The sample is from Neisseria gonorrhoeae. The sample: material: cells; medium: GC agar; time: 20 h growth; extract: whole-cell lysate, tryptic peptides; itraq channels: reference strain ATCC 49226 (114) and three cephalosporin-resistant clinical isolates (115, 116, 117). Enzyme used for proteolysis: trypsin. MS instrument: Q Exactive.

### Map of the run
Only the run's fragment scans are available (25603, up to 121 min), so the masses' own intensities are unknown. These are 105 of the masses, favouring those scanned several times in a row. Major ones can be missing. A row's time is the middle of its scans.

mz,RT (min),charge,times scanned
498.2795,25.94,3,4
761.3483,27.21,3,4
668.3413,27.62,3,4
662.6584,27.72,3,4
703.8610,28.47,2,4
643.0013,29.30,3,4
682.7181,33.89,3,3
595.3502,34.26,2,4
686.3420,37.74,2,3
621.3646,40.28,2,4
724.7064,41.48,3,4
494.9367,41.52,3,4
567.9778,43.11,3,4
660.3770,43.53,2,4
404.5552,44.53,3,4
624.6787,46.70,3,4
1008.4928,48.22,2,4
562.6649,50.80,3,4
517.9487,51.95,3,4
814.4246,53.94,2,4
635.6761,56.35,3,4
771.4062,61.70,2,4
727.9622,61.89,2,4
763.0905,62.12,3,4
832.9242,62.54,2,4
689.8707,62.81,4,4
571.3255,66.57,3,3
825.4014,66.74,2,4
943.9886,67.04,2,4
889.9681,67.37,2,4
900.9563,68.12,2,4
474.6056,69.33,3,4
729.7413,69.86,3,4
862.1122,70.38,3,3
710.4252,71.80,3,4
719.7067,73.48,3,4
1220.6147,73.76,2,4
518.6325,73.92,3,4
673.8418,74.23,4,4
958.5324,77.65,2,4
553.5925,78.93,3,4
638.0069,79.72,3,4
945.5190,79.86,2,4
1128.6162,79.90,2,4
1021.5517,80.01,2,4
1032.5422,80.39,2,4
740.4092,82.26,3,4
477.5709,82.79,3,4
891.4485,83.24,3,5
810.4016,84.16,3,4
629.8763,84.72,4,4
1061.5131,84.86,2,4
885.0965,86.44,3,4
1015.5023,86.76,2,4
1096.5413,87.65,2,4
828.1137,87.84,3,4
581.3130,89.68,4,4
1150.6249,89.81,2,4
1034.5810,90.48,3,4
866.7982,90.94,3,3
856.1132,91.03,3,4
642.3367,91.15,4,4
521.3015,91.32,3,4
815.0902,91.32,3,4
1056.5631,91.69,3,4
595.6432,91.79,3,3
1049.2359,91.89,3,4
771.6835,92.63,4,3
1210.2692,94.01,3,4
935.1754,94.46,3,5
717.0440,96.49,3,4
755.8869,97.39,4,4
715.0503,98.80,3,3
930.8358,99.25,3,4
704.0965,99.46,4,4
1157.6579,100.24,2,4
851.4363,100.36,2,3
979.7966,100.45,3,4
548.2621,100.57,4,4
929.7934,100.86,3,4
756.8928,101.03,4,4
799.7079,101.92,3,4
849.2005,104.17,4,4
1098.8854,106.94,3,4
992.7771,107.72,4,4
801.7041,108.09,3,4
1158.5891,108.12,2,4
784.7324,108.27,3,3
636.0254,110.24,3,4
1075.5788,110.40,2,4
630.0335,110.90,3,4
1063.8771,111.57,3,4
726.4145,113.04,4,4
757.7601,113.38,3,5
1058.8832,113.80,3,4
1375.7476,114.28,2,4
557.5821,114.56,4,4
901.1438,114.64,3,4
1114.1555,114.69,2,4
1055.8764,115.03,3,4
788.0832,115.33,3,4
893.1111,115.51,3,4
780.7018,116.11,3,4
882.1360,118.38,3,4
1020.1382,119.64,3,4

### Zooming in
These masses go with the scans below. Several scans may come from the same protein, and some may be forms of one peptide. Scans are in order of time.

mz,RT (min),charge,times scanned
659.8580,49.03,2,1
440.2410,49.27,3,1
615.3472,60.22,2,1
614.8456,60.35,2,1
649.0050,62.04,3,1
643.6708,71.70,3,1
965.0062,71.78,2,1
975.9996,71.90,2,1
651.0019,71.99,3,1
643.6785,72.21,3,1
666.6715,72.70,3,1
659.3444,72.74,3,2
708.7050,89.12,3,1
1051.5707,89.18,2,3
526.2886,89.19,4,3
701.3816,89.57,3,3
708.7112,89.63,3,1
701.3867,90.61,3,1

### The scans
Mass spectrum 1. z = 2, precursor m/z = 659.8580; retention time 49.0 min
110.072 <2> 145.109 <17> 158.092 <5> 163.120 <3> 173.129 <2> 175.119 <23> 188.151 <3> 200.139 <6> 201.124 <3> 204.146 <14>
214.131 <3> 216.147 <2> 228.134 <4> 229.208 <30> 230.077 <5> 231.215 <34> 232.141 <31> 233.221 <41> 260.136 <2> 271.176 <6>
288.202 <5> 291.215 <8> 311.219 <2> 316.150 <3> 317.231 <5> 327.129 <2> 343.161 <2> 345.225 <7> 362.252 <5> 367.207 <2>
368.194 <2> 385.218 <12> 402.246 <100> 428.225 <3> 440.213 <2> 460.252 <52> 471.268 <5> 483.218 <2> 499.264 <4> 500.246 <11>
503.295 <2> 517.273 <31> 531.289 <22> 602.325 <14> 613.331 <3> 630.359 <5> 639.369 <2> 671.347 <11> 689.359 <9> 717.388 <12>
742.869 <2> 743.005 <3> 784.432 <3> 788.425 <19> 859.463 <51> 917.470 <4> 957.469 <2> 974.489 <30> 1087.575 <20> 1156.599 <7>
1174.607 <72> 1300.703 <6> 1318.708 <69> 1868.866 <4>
Peptide: [+144.1021]-SIDAASLN[+0.9840]NLR, high
Source protein: PilO (pilO, O05128)
Peak identities: 175.12 y1 +R | 288.20 y2 +L | 402.25 y3 +N | 517.27 y4 +N[+0.9840] | 630.36 y5 +L | 717.39 y6 +S | 788.43 y7 +A | 859.46 y8 +A | 974.49 y9 +D | 1087.58 y10 +I | 232.14 b1 +[+144.1021]-S | 345.23 b2 +I | 460.25 b3 +D | 531.29 b4 +A | 602.33 b5 +A | 689.36 b6 +S | 917.47 b8 +LN[+0.9840] | 158.09 y1-NH3 | 271.18 y2-NH3 | 385.22 y3-NH3 | 499.26 y4-H2O | 500.25 y4-NH3 | 613.33 y5-NH3 | 957.47 y9-NH3 | 671.35 b6-H2O | 784.43 b7-H2O | 204.15 a1 | 317.23 a2 | 503.30 a4 | 1318.71 prec | 173.13 internal SL-CO | 200.14 internal NL-CO | 201.12 internal SL | 228.13 internal NL | 230.08 internal N[+0.9840]N | 316.15 internal SLN[+0.9840] | 343.16 internal LN[+0.9840]N | 145.11 cleaved tag

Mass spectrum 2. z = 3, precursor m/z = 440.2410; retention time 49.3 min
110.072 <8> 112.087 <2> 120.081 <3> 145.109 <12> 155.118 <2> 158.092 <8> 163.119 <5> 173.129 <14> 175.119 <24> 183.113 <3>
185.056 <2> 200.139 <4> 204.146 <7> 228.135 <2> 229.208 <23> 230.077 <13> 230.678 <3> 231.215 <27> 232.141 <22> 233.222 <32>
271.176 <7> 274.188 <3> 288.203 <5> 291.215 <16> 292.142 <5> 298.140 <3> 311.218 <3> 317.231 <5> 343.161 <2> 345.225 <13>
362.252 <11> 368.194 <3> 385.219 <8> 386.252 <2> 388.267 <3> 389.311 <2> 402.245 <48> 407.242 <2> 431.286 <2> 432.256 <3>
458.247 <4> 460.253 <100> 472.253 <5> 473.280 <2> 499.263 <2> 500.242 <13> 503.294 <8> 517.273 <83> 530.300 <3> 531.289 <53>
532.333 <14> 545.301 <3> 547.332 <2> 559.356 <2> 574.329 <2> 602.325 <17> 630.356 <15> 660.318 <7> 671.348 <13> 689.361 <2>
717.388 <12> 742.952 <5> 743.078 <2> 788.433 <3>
Same neutral mass as scan 1, at another charge and at about the same time. The peaks in common include that scan's b6, y1, y2, y3, y4, y5, y6 and y7.
Peptide: [+144.1021]-SIDAASLN[+0.9840]NLR, high
Source protein: PilO (pilO, O05128)
Peak identities: 175.12 y1 +R | 288.20 y2 +L | 402.25 y3 +N | 517.27 y4 +N[+0.9840] | 630.36 y5 +L | 717.39 y6 +S | 788.43 y7 +A | 232.14 b1 +[+144.1021]-S | 345.23 b2 +I | 460.25 b3 +D | 531.29 b4 +A | 602.33 b5 +A | 689.36 b6 +S | 158.09 y1-NH3 | 271.18 y2-NH3 | 385.22 y3-NH3 | 499.26 y4-H2O | 500.24 y4-NH3 | 671.35 b6-H2O | 204.15 a1 | 317.23 a2 | 432.26 a3 | 503.29 a4 | 574.33 a5 | 200.14 internal NL-CO | 228.14 internal NL | 230.08 internal N[+0.9840]N | 343.16 internal LN[+0.9840]N | 112.09 imm(R-NH3) | 145.11 cleaved tag

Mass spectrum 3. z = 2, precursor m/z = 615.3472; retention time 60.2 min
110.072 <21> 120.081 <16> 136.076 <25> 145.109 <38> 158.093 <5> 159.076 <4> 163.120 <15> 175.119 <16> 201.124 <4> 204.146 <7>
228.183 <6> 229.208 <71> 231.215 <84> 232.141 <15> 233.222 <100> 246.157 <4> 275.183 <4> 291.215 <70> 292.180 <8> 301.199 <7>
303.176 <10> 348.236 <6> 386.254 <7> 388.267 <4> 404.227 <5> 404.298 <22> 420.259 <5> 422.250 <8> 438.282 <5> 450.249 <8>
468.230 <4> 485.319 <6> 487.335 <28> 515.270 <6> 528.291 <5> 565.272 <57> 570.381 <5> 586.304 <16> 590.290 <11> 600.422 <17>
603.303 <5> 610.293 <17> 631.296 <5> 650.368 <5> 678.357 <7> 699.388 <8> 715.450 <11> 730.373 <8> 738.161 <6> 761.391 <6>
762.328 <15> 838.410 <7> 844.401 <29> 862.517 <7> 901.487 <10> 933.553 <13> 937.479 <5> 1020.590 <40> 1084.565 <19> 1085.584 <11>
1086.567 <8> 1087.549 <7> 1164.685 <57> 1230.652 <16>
Peptide: [+144.1021]-SAFDIM[+15.9949]LK[+144.1021] with an M+1 precursor, high
Source protein: PilO (pilO, O05128)
Peak identities: 291.22 y1 +K[+144.1021] | 404.30 y2 +L | 232.14 b1 +[+144.1021]-S | 303.18 b2 +A | 450.25 b3 +F | 565.27 b4 +D | 678.36 b5 +I | 487.34 y3-CH4SO | 600.42 y4-CH4SO | 715.45 y5-CH4SO | 862.52 y6-CH4SO | 933.55 y7-CH4SO | 761.39 b6-CH4SO | 204.15 a1 | 275.18 a2 | 422.25 a3 | 120.08 imm(F) | 145.11 cleaved tag

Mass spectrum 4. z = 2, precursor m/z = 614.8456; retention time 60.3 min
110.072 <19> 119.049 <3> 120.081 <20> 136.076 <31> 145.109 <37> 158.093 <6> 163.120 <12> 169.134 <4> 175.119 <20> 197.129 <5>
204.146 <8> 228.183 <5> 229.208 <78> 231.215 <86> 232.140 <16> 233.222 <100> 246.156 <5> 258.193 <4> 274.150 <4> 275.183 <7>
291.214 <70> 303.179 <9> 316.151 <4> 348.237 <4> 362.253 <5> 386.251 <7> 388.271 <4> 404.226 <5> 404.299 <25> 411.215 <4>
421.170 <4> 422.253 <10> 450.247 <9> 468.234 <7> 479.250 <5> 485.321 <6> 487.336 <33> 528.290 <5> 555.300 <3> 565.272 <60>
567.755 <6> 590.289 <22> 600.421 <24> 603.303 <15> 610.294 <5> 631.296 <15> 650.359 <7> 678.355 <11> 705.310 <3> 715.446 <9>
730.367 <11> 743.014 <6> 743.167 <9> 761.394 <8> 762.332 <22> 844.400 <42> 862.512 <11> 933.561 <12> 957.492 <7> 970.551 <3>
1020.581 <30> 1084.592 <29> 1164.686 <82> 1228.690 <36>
Peptide: [+144.1021]-SAFDIM[+15.9949]LK[+144.1021], high
Source protein: PilO (pilO, O05128)
Peak identities: 291.21 y1 +K[+144.1021] | 404.30 y2 +L | 232.14 b1 +[+144.1021]-S | 303.18 b2 +A | 450.25 b3 +F | 565.27 b4 +D | 678.36 b5 +I | 487.34 y3-CH4SO | 600.42 y4-CH4SO | 715.45 y5-CH4SO | 862.51 y6-CH4SO | 761.39 b6-CH4SO | 204.15 a1 | 275.18 a2 | 422.25 a3 | 650.36 a5 | 1228.69 prec | 120.08 imm(F) | 145.11 cleaved tag

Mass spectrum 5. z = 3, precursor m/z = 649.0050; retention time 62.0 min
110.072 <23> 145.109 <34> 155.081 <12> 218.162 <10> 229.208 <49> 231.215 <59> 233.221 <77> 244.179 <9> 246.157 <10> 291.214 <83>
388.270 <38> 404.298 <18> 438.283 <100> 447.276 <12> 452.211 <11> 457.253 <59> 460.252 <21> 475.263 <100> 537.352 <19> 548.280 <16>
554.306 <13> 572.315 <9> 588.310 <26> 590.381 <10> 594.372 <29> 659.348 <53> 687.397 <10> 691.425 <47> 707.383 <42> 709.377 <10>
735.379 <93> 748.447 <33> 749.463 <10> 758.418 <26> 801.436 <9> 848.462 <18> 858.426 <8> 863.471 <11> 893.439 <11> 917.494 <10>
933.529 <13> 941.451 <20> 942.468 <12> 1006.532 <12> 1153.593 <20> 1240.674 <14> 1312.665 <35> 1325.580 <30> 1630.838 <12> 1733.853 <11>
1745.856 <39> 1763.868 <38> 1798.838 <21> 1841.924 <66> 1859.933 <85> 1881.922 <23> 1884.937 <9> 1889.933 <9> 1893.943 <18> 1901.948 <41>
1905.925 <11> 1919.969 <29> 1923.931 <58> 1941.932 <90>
Peptide: [+144.1021]-VSGSPYISM[+15.9949]DGPGVFK[+144.1021], high
Source protein: Beta-ketoacyl-[acyl-carrier-protein] synthase III (fabH, Q5F4X5)
Peak identities: 291.21 y1 +K[+144.1021] | 438.28 y2 +F | 537.35 y3 +V | 594.37 y4 +G | 691.43 y5 +P | 748.45 y6 +G | 863.47 y7 +D | 244.18 b1 +[+144.1021]-V | 475.26 b4 +SGS | 572.32 b5 +P | 735.38 b6 +Y | 848.46 b7 +I | 457.25 b4-H2O | 554.31 b5-H2O | 707.38 a6 | 145.11 cleaved tag
Probably co-isolated: [+144.1021]-TVDQAVLHTNQWLK[+144.1021] (3+), giving 404.30 y2 | 460.25 b3 | 588.31 b4 | 590.38 y3 | 659.35 b5 | 758.42 b6 | 933.53 y6

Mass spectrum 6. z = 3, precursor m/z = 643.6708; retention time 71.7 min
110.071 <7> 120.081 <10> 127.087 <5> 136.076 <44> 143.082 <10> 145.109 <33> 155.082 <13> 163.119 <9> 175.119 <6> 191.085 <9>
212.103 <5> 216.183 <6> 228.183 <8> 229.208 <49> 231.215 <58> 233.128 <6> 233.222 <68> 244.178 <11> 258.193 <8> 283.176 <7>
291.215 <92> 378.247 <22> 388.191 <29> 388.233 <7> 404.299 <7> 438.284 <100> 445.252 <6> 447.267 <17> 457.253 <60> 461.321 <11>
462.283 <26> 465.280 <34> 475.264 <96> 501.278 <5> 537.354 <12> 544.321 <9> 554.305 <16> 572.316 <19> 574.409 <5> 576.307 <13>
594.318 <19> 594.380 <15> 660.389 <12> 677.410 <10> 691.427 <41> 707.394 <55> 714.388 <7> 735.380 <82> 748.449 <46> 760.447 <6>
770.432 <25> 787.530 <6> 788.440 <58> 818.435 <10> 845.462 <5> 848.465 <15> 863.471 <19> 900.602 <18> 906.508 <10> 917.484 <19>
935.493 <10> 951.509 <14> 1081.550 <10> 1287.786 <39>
Against scan 5, this peptide measures about 16.00 Da lighter. Shared peaks include scan 5's b7, y1, y2, y3, y4, y5, y6 and y7.
Peptide: [+144.1021]-VSGSPYISMDGPGVFK[+144.1021], high
Source protein: Beta-ketoacyl-[acyl-carrier-protein] synthase III (fabH, Q5F4X5)
Peak identities: 291.22 y1 +K[+144.1021] | 438.28 y2 +F | 537.35 y3 +V | 594.38 y4 +G | 691.43 y5 +P | 748.45 y6 +G | 863.47 y7 +D | 1081.55 y9 +SM | 244.18 b1 +[+144.1021]-V | 388.23 b3 +SG | 475.26 b4 +S | 572.32 b5 +P | 735.38 b6 +Y | 848.47 b7 +I | 935.49 b8 +S | 845.46 y7-H2O | 457.25 b4-H2O | 554.31 b5-H2O | 917.48 b8-H2O | 216.18 a1 | 447.27 a4 | 544.32 a5 | 127.09 internal GP-CO | 155.08 internal GP | 212.10 internal GPG | 120.08 imm(F) | 136.08 imm(Y) | 145.11 cleaved tag

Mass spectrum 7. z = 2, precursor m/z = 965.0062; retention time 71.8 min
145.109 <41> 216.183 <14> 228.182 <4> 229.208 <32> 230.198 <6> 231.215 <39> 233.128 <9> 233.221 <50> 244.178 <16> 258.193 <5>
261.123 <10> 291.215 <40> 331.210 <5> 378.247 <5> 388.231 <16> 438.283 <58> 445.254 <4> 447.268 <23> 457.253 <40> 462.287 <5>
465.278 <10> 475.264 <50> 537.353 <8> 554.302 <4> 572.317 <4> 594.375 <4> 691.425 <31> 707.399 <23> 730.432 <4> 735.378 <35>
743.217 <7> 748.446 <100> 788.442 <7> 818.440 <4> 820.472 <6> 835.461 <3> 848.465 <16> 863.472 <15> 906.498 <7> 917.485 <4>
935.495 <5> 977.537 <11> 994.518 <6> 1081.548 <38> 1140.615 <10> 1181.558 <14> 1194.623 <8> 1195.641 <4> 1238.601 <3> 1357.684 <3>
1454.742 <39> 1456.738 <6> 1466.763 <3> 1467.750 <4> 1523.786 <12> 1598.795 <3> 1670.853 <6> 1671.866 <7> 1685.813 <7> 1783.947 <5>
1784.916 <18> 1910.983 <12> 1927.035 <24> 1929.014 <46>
Same neutral mass as scan 6, in a different charge state and at about the same time. The peaks in common include that scan's y1, y2, y3, y4, y5, y6, y7 and y9.
Peptide: [+144.1021]-VSGSPYISMDGPGVFK[+144.1021], high
Source protein: Beta-ketoacyl-[acyl-carrier-protein] synthase III (fabH, Q5F4X5)
Peak identities: 291.22 y1 +K[+144.1021] | 438.28 y2 +F | 537.35 y3 +V | 594.38 y4 +G | 691.43 y5 +P | 748.45 y6 +G | 863.47 y7 +D | 994.52 y8 +M | 1081.55 y9 +S | 1194.62 y10 +I | 1357.68 y11 +Y | 1454.74 y12 +P | 1598.80 y14 +GS | 1685.81 y15 +S | 244.18 b1 +[+144.1021]-V | 331.21 b2 +S | 388.23 b3 +G | 475.26 b4 +S | 572.32 b5 +P | 735.38 b6 +Y | 848.47 b7 +I | 935.50 b8 +S | 1181.56 b10 +MD | 1523.79 y13-H2O | 457.25 b4-H2O | 554.30 b5-H2O | 917.49 b8-H2O | 216.18 a1 | 447.27 a4 | 820.47 a7 | 1929.01 prec | 233.13 internal PY-CO | 261.12 internal PY | 145.11 cleaved tag

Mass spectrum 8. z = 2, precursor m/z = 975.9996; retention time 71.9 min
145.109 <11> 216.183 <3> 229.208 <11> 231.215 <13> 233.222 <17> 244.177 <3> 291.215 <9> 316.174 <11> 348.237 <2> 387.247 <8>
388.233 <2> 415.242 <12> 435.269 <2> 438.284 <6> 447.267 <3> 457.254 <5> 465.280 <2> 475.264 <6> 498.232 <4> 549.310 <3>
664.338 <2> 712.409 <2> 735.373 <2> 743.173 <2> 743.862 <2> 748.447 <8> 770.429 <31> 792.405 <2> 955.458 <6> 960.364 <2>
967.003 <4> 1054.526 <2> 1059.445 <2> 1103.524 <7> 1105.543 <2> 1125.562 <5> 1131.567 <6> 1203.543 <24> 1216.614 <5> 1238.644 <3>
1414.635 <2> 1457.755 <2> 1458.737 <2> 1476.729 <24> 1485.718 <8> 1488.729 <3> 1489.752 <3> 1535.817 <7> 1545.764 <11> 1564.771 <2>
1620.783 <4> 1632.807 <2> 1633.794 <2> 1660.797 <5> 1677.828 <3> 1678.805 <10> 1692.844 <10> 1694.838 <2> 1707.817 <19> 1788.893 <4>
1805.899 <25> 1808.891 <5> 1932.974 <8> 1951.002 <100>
Compared with scan 7, this peptide measures about 21.99 Da heavier. Recurring here: that scan's b1, b3, b4, b6, y1, y2 and y6. Moved by the same mass: scan 7's b10 to 1203.54, y9 to 1103.52, y10 to 1216.61, y12 to 1476.73, y14 to 1620.78.
Peptide: [+144.1021]-VSGSPYISMDGPGVFK[+144.1021] with a sodium ion in place of a proton (+21.982 Da); the site is not settled, fairly high
Source protein: Beta-ketoacyl-[acyl-carrier-protein] synthase III (fabH, Q5F4X5)
Peak identities: 291.22 y1 +K[+144.1021] | 438.28 y2 +F | 748.45 y6 | 1103.52 y9 +SMD[+21.9819] | 1216.61 y10 +I | 1476.73 y12 +PY | 1620.78 y14 +GS | 1707.82 y15 +S | 244.18 b1 +[+144.1021]-V | 388.23 b3 +SG | 475.26 b4 +S | 735.37 b6 +PY | 1203.54 b10 | 1414.64 b13 +GPG | 1545.76 y13-H2O | 457.25 b4-H2O | 216.18 a1 | 447.27 a4 | 145.11 cleaved tag

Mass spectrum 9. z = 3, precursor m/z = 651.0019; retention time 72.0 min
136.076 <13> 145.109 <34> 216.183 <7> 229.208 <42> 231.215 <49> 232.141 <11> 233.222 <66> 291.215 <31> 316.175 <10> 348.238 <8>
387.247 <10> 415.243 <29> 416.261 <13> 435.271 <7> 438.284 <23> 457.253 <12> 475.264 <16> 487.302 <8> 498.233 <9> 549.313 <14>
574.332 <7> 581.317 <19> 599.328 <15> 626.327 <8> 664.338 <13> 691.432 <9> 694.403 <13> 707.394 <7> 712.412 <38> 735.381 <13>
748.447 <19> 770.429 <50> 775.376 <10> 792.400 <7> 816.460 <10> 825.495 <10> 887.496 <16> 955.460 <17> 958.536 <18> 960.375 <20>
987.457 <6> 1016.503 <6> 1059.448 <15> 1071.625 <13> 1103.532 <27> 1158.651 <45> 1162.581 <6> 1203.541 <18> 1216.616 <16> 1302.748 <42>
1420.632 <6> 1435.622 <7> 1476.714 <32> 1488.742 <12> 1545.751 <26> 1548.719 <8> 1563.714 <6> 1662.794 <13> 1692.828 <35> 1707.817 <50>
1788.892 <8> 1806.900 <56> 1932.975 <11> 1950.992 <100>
The same neutral mass as scan 8, in a different charge state and at about the same time. Shared peaks include that scan's b6, b10, y1, y2, y6, y9, y10 and y15.
Peptide: [+144.1021]-VSGSPYISMDGPGVFK[+144.1021] with a sodium ion in place of a proton (+21.982 Da); the site is not settled, fairly high
Source protein: Beta-ketoacyl-[acyl-carrier-protein] synthase III (fabH, Q5F4X5)
Peak identities: 291.22 y1 +K[+144.1021] | 438.28 y2 +F | 691.43 y5 +PGV | 748.45 y6 +G | 1016.50 y8 +MD[+21.9819] | 1103.53 y9 +S | 1216.62 y10 +I | 1707.82 y15 | 475.26 b4 | 735.38 b6 +PY | 1203.54 b10 | 1545.75 y13-H2O | 457.25 b4-H2O | 216.18 a1 | 1950.99 prec | 136.08 imm(Y) | 145.11 cleaved tag

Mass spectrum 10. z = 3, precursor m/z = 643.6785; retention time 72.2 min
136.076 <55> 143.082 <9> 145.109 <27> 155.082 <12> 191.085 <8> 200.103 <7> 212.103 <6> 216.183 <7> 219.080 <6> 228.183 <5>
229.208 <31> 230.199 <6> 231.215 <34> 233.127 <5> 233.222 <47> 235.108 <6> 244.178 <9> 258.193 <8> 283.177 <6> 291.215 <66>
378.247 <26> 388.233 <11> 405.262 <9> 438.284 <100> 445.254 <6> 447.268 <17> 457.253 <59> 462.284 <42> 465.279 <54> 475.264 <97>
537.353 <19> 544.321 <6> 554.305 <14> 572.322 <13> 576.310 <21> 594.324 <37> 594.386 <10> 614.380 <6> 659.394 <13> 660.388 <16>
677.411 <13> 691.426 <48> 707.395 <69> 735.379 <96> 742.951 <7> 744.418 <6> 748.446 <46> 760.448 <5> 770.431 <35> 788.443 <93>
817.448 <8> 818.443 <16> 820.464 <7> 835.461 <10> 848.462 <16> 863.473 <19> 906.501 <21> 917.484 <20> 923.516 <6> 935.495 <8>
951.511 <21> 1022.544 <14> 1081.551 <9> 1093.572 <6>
The same neutral mass as scan 7, in a different charge state and at about the same time. Recurring here: scan 7's b8, y1, y2, y3, y5, y6, y7 and y9.
Peptide: [+144.1021]-VSGSPYISMDGPGVFK[+144.1021], fairly high
Source protein: Beta-ketoacyl-[acyl-carrier-protein] synthase III (fabH, Q5F4X5)
Peak identities: 291.22 y1 +K[+144.1021] | 438.28 y2 +F | 537.35 y3 +V | 691.43 y5 +PG | 748.45 y6 +G | 863.47 y7 +D | 1081.55 y9 +SM | 244.18 b1 +[+144.1021]-V | 388.23 b3 +SG | 475.26 b4 +S | 572.32 b5 +P | 735.38 b6 +Y | 848.46 b7 +I | 935.50 b8 +S | 457.25 b4-H2O | 554.31 b5-H2O | 917.48 b8-H2O | 216.18 a1 | 447.27 a4 | 544.32 a5 | 820.46 a7 | 155.08 internal GP | 191.09 internal SM-CO | 212.10 internal GPG | 219.08 internal SM | 136.08 imm(Y) | 145.11 cleaved tag

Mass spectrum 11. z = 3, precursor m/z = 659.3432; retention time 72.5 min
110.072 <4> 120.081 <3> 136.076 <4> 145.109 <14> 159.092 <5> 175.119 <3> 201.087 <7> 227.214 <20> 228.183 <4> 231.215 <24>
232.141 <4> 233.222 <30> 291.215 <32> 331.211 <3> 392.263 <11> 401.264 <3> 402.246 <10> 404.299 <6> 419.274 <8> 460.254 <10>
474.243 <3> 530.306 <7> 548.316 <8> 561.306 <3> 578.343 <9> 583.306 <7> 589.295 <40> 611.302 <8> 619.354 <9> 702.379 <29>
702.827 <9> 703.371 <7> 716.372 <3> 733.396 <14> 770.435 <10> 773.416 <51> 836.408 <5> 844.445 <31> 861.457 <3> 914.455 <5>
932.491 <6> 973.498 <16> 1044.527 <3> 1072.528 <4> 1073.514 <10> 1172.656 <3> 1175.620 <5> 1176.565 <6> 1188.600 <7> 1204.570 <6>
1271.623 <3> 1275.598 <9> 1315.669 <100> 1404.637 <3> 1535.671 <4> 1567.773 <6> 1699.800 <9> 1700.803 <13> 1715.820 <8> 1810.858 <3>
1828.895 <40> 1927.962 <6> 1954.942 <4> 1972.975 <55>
Peptide: [+144.1021]-SVEELAAEAAQNAEQK[+144.1021], high
Source protein: PilO (pilO, O05128)
Peak identities: 291.22 y1 +K[+144.1021] | 419.27 y2 +Q | 548.32 y3 +E | 619.35 y4 +A | 733.40 y5 +N | 861.46 y6 +Q | 932.49 y7 +A | 232.14 b1 +[+144.1021]-S | 331.21 b2 +V | 460.25 b3 +E | 589.30 b4 +E | 702.38 b5 +L | 773.42 b6 +A | 973.50 b8 +AE | 1044.53 b9 +A | 401.26 y2-H2O | 402.25 y2-NH3 | 530.31 y3-H2O | 716.37 y5-NH3 | 145.11 cleaved tag

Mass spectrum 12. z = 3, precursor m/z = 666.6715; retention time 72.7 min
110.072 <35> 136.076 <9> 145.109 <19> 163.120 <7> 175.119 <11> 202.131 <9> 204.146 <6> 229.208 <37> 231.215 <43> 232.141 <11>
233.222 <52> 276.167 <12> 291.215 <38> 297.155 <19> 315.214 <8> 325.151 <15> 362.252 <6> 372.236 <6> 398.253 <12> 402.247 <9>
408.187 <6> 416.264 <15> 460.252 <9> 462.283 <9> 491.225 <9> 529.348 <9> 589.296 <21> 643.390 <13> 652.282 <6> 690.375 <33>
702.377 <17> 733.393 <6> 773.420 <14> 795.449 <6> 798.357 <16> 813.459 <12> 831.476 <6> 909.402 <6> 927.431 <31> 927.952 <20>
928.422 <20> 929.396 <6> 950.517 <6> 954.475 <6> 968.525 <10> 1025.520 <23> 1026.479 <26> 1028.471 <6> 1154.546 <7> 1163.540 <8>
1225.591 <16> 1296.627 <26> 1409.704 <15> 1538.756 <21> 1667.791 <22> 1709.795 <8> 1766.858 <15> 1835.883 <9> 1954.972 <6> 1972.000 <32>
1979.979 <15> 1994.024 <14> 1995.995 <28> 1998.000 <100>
Peptide: no reliable match

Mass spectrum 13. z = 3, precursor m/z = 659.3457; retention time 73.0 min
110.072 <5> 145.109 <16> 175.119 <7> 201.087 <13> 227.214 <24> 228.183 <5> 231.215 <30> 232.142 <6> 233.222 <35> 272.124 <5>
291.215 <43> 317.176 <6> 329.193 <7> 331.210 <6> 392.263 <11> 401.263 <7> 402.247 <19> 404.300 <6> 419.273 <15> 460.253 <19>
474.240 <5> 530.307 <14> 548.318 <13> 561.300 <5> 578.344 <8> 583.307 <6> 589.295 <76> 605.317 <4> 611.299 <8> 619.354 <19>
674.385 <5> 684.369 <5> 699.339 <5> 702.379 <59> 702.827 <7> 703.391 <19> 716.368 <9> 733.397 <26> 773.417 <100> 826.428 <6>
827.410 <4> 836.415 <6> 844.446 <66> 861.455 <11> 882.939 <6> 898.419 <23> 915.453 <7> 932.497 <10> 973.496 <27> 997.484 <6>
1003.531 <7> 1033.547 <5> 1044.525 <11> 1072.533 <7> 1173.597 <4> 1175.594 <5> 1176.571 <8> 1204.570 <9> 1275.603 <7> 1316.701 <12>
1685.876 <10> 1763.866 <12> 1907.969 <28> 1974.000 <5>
Same precursor as scan 11. Shared peaks include that scan's b9, y1, y2, y3, y4, y5, y6 and y7.
Peptide: [+144.1021]-SVEELAAEAAQNAEQK[+144.1021], high
Source protein: PilO (pilO, O05128)
Peak identities: 291.22 y1 +K[+144.1021] | 419.27 y2 +Q | 548.32 y3 +E | 619.35 y4 +A | 733.40 y5 +N | 861.46 y6 +Q | 932.50 y7 +A | 1003.53 y8 +A | 232.14 b1 +[+144.1021]-S | 331.21 b2 +V | 460.25 b3 +E | 589.30 b4 +E | 702.38 b5 +L | 773.42 b6 +A | 844.45 b7 +A | 973.50 b8 +E | 1044.53 b9 +A | 401.26 y2-H2O | 402.25 y2-NH3 | 530.31 y3-H2O | 716.37 y5-NH3 | 684.37 b5-H2O | 561.30 a4 | 674.39 a5 | 201.09 internal AE | 272.12 internal AAE | 145.11 cleaved tag

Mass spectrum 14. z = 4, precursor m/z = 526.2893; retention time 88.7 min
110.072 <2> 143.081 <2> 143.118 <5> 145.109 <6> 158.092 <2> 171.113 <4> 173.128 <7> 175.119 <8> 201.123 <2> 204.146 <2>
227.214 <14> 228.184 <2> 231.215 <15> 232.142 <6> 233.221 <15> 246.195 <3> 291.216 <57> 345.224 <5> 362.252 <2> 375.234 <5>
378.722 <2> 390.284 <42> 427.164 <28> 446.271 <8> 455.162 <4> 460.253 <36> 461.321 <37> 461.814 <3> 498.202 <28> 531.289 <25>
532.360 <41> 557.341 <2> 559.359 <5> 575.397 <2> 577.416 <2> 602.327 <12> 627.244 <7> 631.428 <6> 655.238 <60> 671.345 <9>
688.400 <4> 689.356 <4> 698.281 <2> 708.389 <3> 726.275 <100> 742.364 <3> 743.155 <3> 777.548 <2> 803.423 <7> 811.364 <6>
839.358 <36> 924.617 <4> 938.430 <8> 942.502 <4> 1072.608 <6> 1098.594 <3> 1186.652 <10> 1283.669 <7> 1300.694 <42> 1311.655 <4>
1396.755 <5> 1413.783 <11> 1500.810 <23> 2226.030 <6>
Compared with scan 1, the neutral mass is about 783.43 Da heavier. Shared peaks include scan 1's b1, b2, b3, b4, b5, b6 and y1. Shifted by that mass: that scan's y4 to 1300.69 (y11 here), y5 to 1413.78 (y12 here), y6 to 1500.81 (y13 here).
Peptide: [+144.1021]-SIDAASLNNLRDELASIR, high
Source protein: PilO (pilO, O05128)
Peak identities: 175.12 y1 +R | 375.23 y3 +SI | 446.27 y4 +A | 559.36 y5 +L | 688.40 y6 +E | 803.42 y7 +D | 1072.61 y9 +LR | 1186.65 y10 +N | 1300.69 y11 +N | 1413.78 y12 +L | 1500.81 y13 +S | 232.14 b1 +[+144.1021]-S | 345.22 b2 +I | 460.25 b3 +D | 531.29 b4 +A | 602.33 b5 +A | 689.36 b6 +S | 158.09 y1-NH3 | 942.50 y8-NH3 | 1283.67 y11-NH3 | 671.35 b6-H2O | 204.15 a1 | 145.11 cleaved tag

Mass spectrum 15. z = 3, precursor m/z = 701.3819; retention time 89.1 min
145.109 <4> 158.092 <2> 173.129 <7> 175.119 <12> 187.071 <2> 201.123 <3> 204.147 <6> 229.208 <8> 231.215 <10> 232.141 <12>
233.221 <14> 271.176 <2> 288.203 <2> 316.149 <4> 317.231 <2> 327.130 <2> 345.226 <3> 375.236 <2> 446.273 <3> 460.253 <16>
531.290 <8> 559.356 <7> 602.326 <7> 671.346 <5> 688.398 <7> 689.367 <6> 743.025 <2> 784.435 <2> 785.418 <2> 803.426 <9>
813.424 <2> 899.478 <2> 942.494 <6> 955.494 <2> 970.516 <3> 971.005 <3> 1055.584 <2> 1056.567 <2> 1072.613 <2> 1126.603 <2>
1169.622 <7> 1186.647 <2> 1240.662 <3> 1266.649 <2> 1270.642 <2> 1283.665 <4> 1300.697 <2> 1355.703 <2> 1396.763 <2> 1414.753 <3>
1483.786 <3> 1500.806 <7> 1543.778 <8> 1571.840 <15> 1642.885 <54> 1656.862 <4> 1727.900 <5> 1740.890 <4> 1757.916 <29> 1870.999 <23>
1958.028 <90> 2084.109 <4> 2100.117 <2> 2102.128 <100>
The same neutral mass as scan 14, at another charge and at about the same time. Recurring here: that scan's y4, y5, y6, y7, y9, y10, y11 and y13.
Peptide: [+144.1021]-SIDAASLNNLRDELASIR, high
Source protein: PilO (pilO, O05128)
Peak identities: 175.12 y1 +R | 288.20 y2 +I | 375.24 y3 +S | 446.27 y4 +A | 559.36 y5 +L | 688.40 y6 +E | 803.43 y7 +D | 1072.61 y9 +LR | 1186.65 y10 +N | 1300.70 y11 +N | 1500.81 y13 +SL | 1571.84 y14 +A | 1642.89 y15 +A | 1757.92 y16 +D | 1871.00 y17 +I | 232.14 b1 +[+144.1021]-S | 345.23 b2 +I | 460.25 b3 +D | 531.29 b4 +A | 602.33 b5 +A | 1414.75 b12 | 1543.78 b13 +E | 1656.86 b14 +L | 1727.90 b15 +A | 158.09 y1-NH3 | 271.18 y2-NH3 | 785.42 y7-H2O | 942.49 y8-NH3 | 1055.58 y9-NH3 | 1169.62 y10-NH3 | 1283.67 y11-NH3 | 1396.76 y12-NH3 | 1483.79 y13-NH3 | 1740.89 y16-NH3 | 671.35 b6-H2O | 784.44 b7-H2O | 204.15 a1 | 317.23 a2 | 2102.13 prec | 173.13 internal SL-CO | 187.07 internal DA | 201.12 internal SL | 145.11 cleaved tag

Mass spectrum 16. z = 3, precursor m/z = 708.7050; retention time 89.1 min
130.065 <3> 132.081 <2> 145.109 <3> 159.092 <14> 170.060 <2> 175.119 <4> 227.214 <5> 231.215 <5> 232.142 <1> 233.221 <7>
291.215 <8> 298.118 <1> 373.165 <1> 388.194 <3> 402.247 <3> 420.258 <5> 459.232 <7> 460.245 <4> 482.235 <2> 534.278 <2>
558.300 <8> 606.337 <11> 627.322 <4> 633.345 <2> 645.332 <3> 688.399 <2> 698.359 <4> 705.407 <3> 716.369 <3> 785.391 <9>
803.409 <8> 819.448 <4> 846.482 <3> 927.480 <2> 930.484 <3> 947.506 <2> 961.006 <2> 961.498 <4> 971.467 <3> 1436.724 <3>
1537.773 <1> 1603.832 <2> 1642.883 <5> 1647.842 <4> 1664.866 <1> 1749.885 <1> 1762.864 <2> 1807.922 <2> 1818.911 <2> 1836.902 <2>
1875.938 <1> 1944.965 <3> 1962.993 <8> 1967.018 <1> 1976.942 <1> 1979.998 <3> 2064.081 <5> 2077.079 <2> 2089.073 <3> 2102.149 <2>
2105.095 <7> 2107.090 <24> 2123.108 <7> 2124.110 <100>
Peptide: [+144.1021]-SIDAASLNNLRDELASIR with a sodium ion in place of a proton (+21.982 Da); the site is not settled, very low
Source protein: PilO (pilO, O05128), if the peptide is right
Peak identities: 175.12 y1 +R | 688.40 y6 | 1664.87 y15 | 232.14 b1 +[+144.1021]-S | 1436.72 b12 | 1749.89 b15 +ELA | 1836.90 b16 +S | 1647.84 y15-NH3 | 1762.86 y16-NH3 | 1875.94 y17-NH3 | 1818.91 b16-H2O | 2124.11 prec | 145.11 cleaved tag

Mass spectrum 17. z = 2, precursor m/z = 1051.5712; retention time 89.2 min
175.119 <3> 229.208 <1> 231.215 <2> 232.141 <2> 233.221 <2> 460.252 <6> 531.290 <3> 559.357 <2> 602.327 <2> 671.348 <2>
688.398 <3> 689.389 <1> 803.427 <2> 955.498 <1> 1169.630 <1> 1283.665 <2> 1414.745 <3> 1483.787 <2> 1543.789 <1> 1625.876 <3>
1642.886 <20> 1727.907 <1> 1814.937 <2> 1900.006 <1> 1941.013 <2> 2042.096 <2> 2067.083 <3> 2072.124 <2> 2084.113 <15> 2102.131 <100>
Same neutral mass as scan 14, at another charge. Shared peaks include scan 14's b1, b3, b4, b5, y1, y5, y6 and y7.
Peptide: [+144.1021]-SIDAASLNNLRDELASIR, high
Source protein: PilO (pilO, O05128)
Peak identities: 175.12 y1 +R | 559.36 y5 | 688.40 y6 +E | 803.43 y7 +D | 1642.89 y15 | 232.14 b1 +[+144.1021]-S | 460.25 b3 +ID | 531.29 b4 +A | 602.33 b5 +A | 1414.75 b12 | 1543.79 b13 +E | 1727.91 b15 +LA | 1814.94 b16 +S | 1169.63 y10-NH3 | 1283.67 y11-NH3 | 1483.79 y13-NH3 | 671.35 b6-H2O | 2102.13 prec

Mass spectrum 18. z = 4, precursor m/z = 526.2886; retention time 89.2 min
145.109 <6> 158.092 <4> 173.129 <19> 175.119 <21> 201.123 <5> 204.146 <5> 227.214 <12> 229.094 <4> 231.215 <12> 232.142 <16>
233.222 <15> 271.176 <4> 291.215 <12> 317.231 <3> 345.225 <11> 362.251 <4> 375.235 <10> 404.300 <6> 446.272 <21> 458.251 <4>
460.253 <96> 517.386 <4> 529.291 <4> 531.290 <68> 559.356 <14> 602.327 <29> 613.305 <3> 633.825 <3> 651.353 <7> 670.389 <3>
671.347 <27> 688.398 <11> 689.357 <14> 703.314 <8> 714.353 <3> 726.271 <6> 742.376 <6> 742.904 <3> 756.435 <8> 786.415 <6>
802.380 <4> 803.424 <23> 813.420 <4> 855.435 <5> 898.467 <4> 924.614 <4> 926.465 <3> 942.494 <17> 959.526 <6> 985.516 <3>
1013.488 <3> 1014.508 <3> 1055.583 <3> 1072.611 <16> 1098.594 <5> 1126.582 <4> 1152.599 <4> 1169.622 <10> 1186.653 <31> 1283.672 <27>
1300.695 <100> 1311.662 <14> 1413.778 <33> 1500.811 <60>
The same neutral mass as scan 15, in a different charge state and at about the same time. The peaks in common include scan 15's y4, y5, y6, y7, y9, y10, y11 and y13.
Peptide: [+144.1021]-SIDAASLNNLRDELASIR, high
Source protein: PilO (pilO, O05128)
Peak identities: 175.12 y1 +R | 375.24 y3 +SI | 446.27 y4 +A | 559.36 y5 +L | 688.40 y6 +E | 803.42 y7 +D | 959.53 y8 +R | 1072.61 y9 +L | 1186.65 y10 +N | 1300.70 y11 +N | 1413.78 y12 +L | 1500.81 y13 +S | 232.14 b1 +[+144.1021]-S | 345.23 b2 +I | 460.25 b3 +D | 531.29 b4 +A | 602.33 b5 +A | 689.36 b6 +S | 158.09 y1-NH3 | 271.18 y2-NH3 | 670.39 y6-H2O | 942.49 y8-NH3 | 1055.58 y9-NH3 | 1169.62 y10-NH3 | 1283.67 y11-NH3 | 671.35 b6-H2O | 898.47 b8-H2O | 1126.58 b10-NH3 | 204.15 a1 | 317.23 a2 | 173.13 internal SL-CO | 201.12 internal SL | 229.09 internal NN | 145.11 cleaved tag

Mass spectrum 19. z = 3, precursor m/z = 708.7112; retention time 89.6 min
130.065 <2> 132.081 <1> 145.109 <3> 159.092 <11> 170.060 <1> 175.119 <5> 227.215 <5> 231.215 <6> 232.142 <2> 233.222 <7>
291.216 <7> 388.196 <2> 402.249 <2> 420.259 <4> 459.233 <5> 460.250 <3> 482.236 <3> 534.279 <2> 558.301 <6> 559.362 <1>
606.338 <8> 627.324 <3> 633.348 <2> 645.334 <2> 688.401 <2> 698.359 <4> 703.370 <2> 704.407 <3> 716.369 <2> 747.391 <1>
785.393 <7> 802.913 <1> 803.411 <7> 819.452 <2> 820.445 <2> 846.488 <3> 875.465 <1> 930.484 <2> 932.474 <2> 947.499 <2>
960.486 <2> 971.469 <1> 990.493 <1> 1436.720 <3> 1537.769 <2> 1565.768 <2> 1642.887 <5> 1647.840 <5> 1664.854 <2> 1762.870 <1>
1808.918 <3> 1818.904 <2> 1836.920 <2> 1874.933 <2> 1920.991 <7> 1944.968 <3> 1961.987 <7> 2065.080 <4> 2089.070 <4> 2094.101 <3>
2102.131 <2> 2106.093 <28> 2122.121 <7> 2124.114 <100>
Peptide: [+144.1021]-SIDAASLNNLRDELASIR with a sodium ion in place of a proton (+21.982 Da) (unlocalised), low
Source protein: PilO (pilO, O05128), if the peptide is right
Peak identities: 175.12 y1 +R | 559.36 y5 | 688.40 y6 +E | 1642.89 y15 | 232.14 b1 +[+144.1021]-S | 482.24 b3 +ID[+21.9819] | 1436.72 b12 | 1565.77 b13 +E | 1836.92 b16 +LAS | 1762.87 y16-NH3 | 1818.90 b16-H2O | 1537.77 a13 | 1808.92 a16 | 2124.11 prec | 145.11 cleaved tag

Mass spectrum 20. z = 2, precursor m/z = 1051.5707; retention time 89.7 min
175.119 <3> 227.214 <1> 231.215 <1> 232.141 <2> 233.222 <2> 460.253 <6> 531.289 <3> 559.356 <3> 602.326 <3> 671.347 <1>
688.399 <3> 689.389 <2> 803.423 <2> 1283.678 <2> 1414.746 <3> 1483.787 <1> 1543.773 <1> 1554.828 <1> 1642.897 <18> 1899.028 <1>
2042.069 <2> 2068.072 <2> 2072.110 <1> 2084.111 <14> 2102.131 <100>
Same precursor as scan 17. The peaks in common include that scan's b5, b12, b13, y1, y5, y6, y7 and y15.
Peptide: [+144.1021]-SIDAASLNNLRDELASIR, fairly high
Source protein: PilO (pilO, O05128)
Peak identities: 175.12 y1 +R | 559.36 y5 | 688.40 y6 +E | 803.42 y7 +D | 1642.90 y15 | 232.14 b1 +[+144.1021]-S | 460.25 b3 +ID | 531.29 b4 +A | 602.33 b5 +A | 1414.75 b12 | 1543.77 b13 +E | 1283.68 y11-NH3 | 1483.79 y13-NH3 | 1554.83 y14-NH3 | 671.35 b6-H2O | 2102.13 prec

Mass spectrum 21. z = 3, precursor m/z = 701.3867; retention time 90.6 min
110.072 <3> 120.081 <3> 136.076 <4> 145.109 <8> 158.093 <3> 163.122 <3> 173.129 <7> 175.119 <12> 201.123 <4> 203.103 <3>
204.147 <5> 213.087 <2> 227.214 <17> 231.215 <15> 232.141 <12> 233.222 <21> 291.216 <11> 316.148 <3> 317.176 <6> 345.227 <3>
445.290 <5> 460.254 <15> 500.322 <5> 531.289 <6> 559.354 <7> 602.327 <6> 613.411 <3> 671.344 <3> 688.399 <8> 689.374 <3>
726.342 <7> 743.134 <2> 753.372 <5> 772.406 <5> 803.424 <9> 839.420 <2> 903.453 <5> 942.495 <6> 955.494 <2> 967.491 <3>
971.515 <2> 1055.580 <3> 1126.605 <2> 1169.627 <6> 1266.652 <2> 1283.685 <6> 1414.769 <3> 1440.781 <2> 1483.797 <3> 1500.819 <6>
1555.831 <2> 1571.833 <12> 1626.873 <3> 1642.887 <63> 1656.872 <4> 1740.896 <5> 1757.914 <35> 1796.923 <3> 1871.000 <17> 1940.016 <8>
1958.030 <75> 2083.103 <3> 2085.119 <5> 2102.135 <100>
The same neutral mass as scan 14, in a different charge state, but 2 min later. The peaks in common include scan 14's b3, b4, b5, y1, y5, y6, y7 and y13.
Peptide: [+144.1021]-SIDAASLNNLRDELASIR, fairly high
Source protein: PilO (pilO, O05128)
Peak identities: 175.12 y1 +R | 559.35 y5 | 688.40 y6 +E | 803.42 y7 +D | 1500.82 y13 | 1571.83 y14 +A | 1642.89 y15 +A | 1757.91 y16 +D | 1871.00 y17 +I | 232.14 b1 +[+144.1021]-S | 345.23 b2 +I | 460.25 b3 +D | 531.29 b4 +A | 602.33 b5 +A | 772.41 b13++ | 1656.87 b14 +L | 158.09 y1-NH3 | 942.50 y8-NH3 | 1055.58 y9-NH3 | 1169.63 y10-NH3 | 1283.69 y11-NH3 | 1483.80 y13-NH3 | 1740.90 y16-NH3 | 671.34 b6-H2O | 1796.92 b16-H2O | 204.15 a1 | 2102.14 prec | 173.13 internal SL-CO | 201.12 internal SL | 145.11 cleaved tag

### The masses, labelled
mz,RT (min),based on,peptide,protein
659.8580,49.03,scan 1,[+144.1021]-SIDAASLN[+0.9840]NLR,pilO
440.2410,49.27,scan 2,[+144.1021]-SIDAASLN[+0.9840]NLR,pilO
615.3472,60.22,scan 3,[+144.1021]-SAFDIM[+15.9949]LK[+144.1021] with an M+1 precursor,pilO
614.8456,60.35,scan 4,[+144.1021]-SAFDIM[+15.9949]LK[+144.1021],pilO
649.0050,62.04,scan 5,[+144.1021]-VSGSPYISM[+15.9949]DGPGVFK[+144.1021],fabH
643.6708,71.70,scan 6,[+144.1021]-VSGSPYISMDGPGVFK[+144.1021],fabH
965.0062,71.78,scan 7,[+144.1021]-VSGSPYISMDGPGVFK[+144.1021],fabH
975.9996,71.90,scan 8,"[+144.1021]-VSGSPYISMDGPGVFK[+144.1021] plus a sodium ion in place of a proton (+21.982 Da), site not determined",fabH
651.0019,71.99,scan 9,[+144.1021]-VSGSPYISMDGPGVFK[+144.1021] with a sodium ion in place of a proton (+21.982 Da) (unlocalised),fabH
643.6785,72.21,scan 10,[+144.1021]-VSGSPYISMDGPGVFK[+144.1021],fabH
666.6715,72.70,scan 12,unlabelled,-
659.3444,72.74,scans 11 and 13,[+144.1021]-SVEELAAEAAQNAEQK[+144.1021],pilO
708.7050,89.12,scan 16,[+144.1021]-SIDAASLNNLRDELASIR with a sodium ion in place of a proton (+21.982 Da); the site is not settled (only a guess),"pilO, if the peptide is right"
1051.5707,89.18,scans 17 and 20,[+144.1021]-SIDAASLNNLRDELASIR,pilO
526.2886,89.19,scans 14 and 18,[+144.1021]-SIDAASLNNLRDELASIR,pilO
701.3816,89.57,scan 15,[+144.1021]-SIDAASLNNLRDELASIR,pilO
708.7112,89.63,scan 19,"[+144.1021]-SIDAASLNNLRDELASIR plus a sodium ion in place of a proton (+21.982 Da), site not determined (only a guess)","pilO, if the peptide is right"
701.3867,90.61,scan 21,[+144.1021]-SIDAASLNNLRDELASIR,pilO

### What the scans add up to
- Scans 1, 2, 3, 4, 11, 13, 14, 15, 17, 18, 20 and 21: 4 peptides of PilO (pilO, O05128). These scans cover residues 68-93 and 200-215 of its 215 residues. Scans 16 and 19 may belong here too.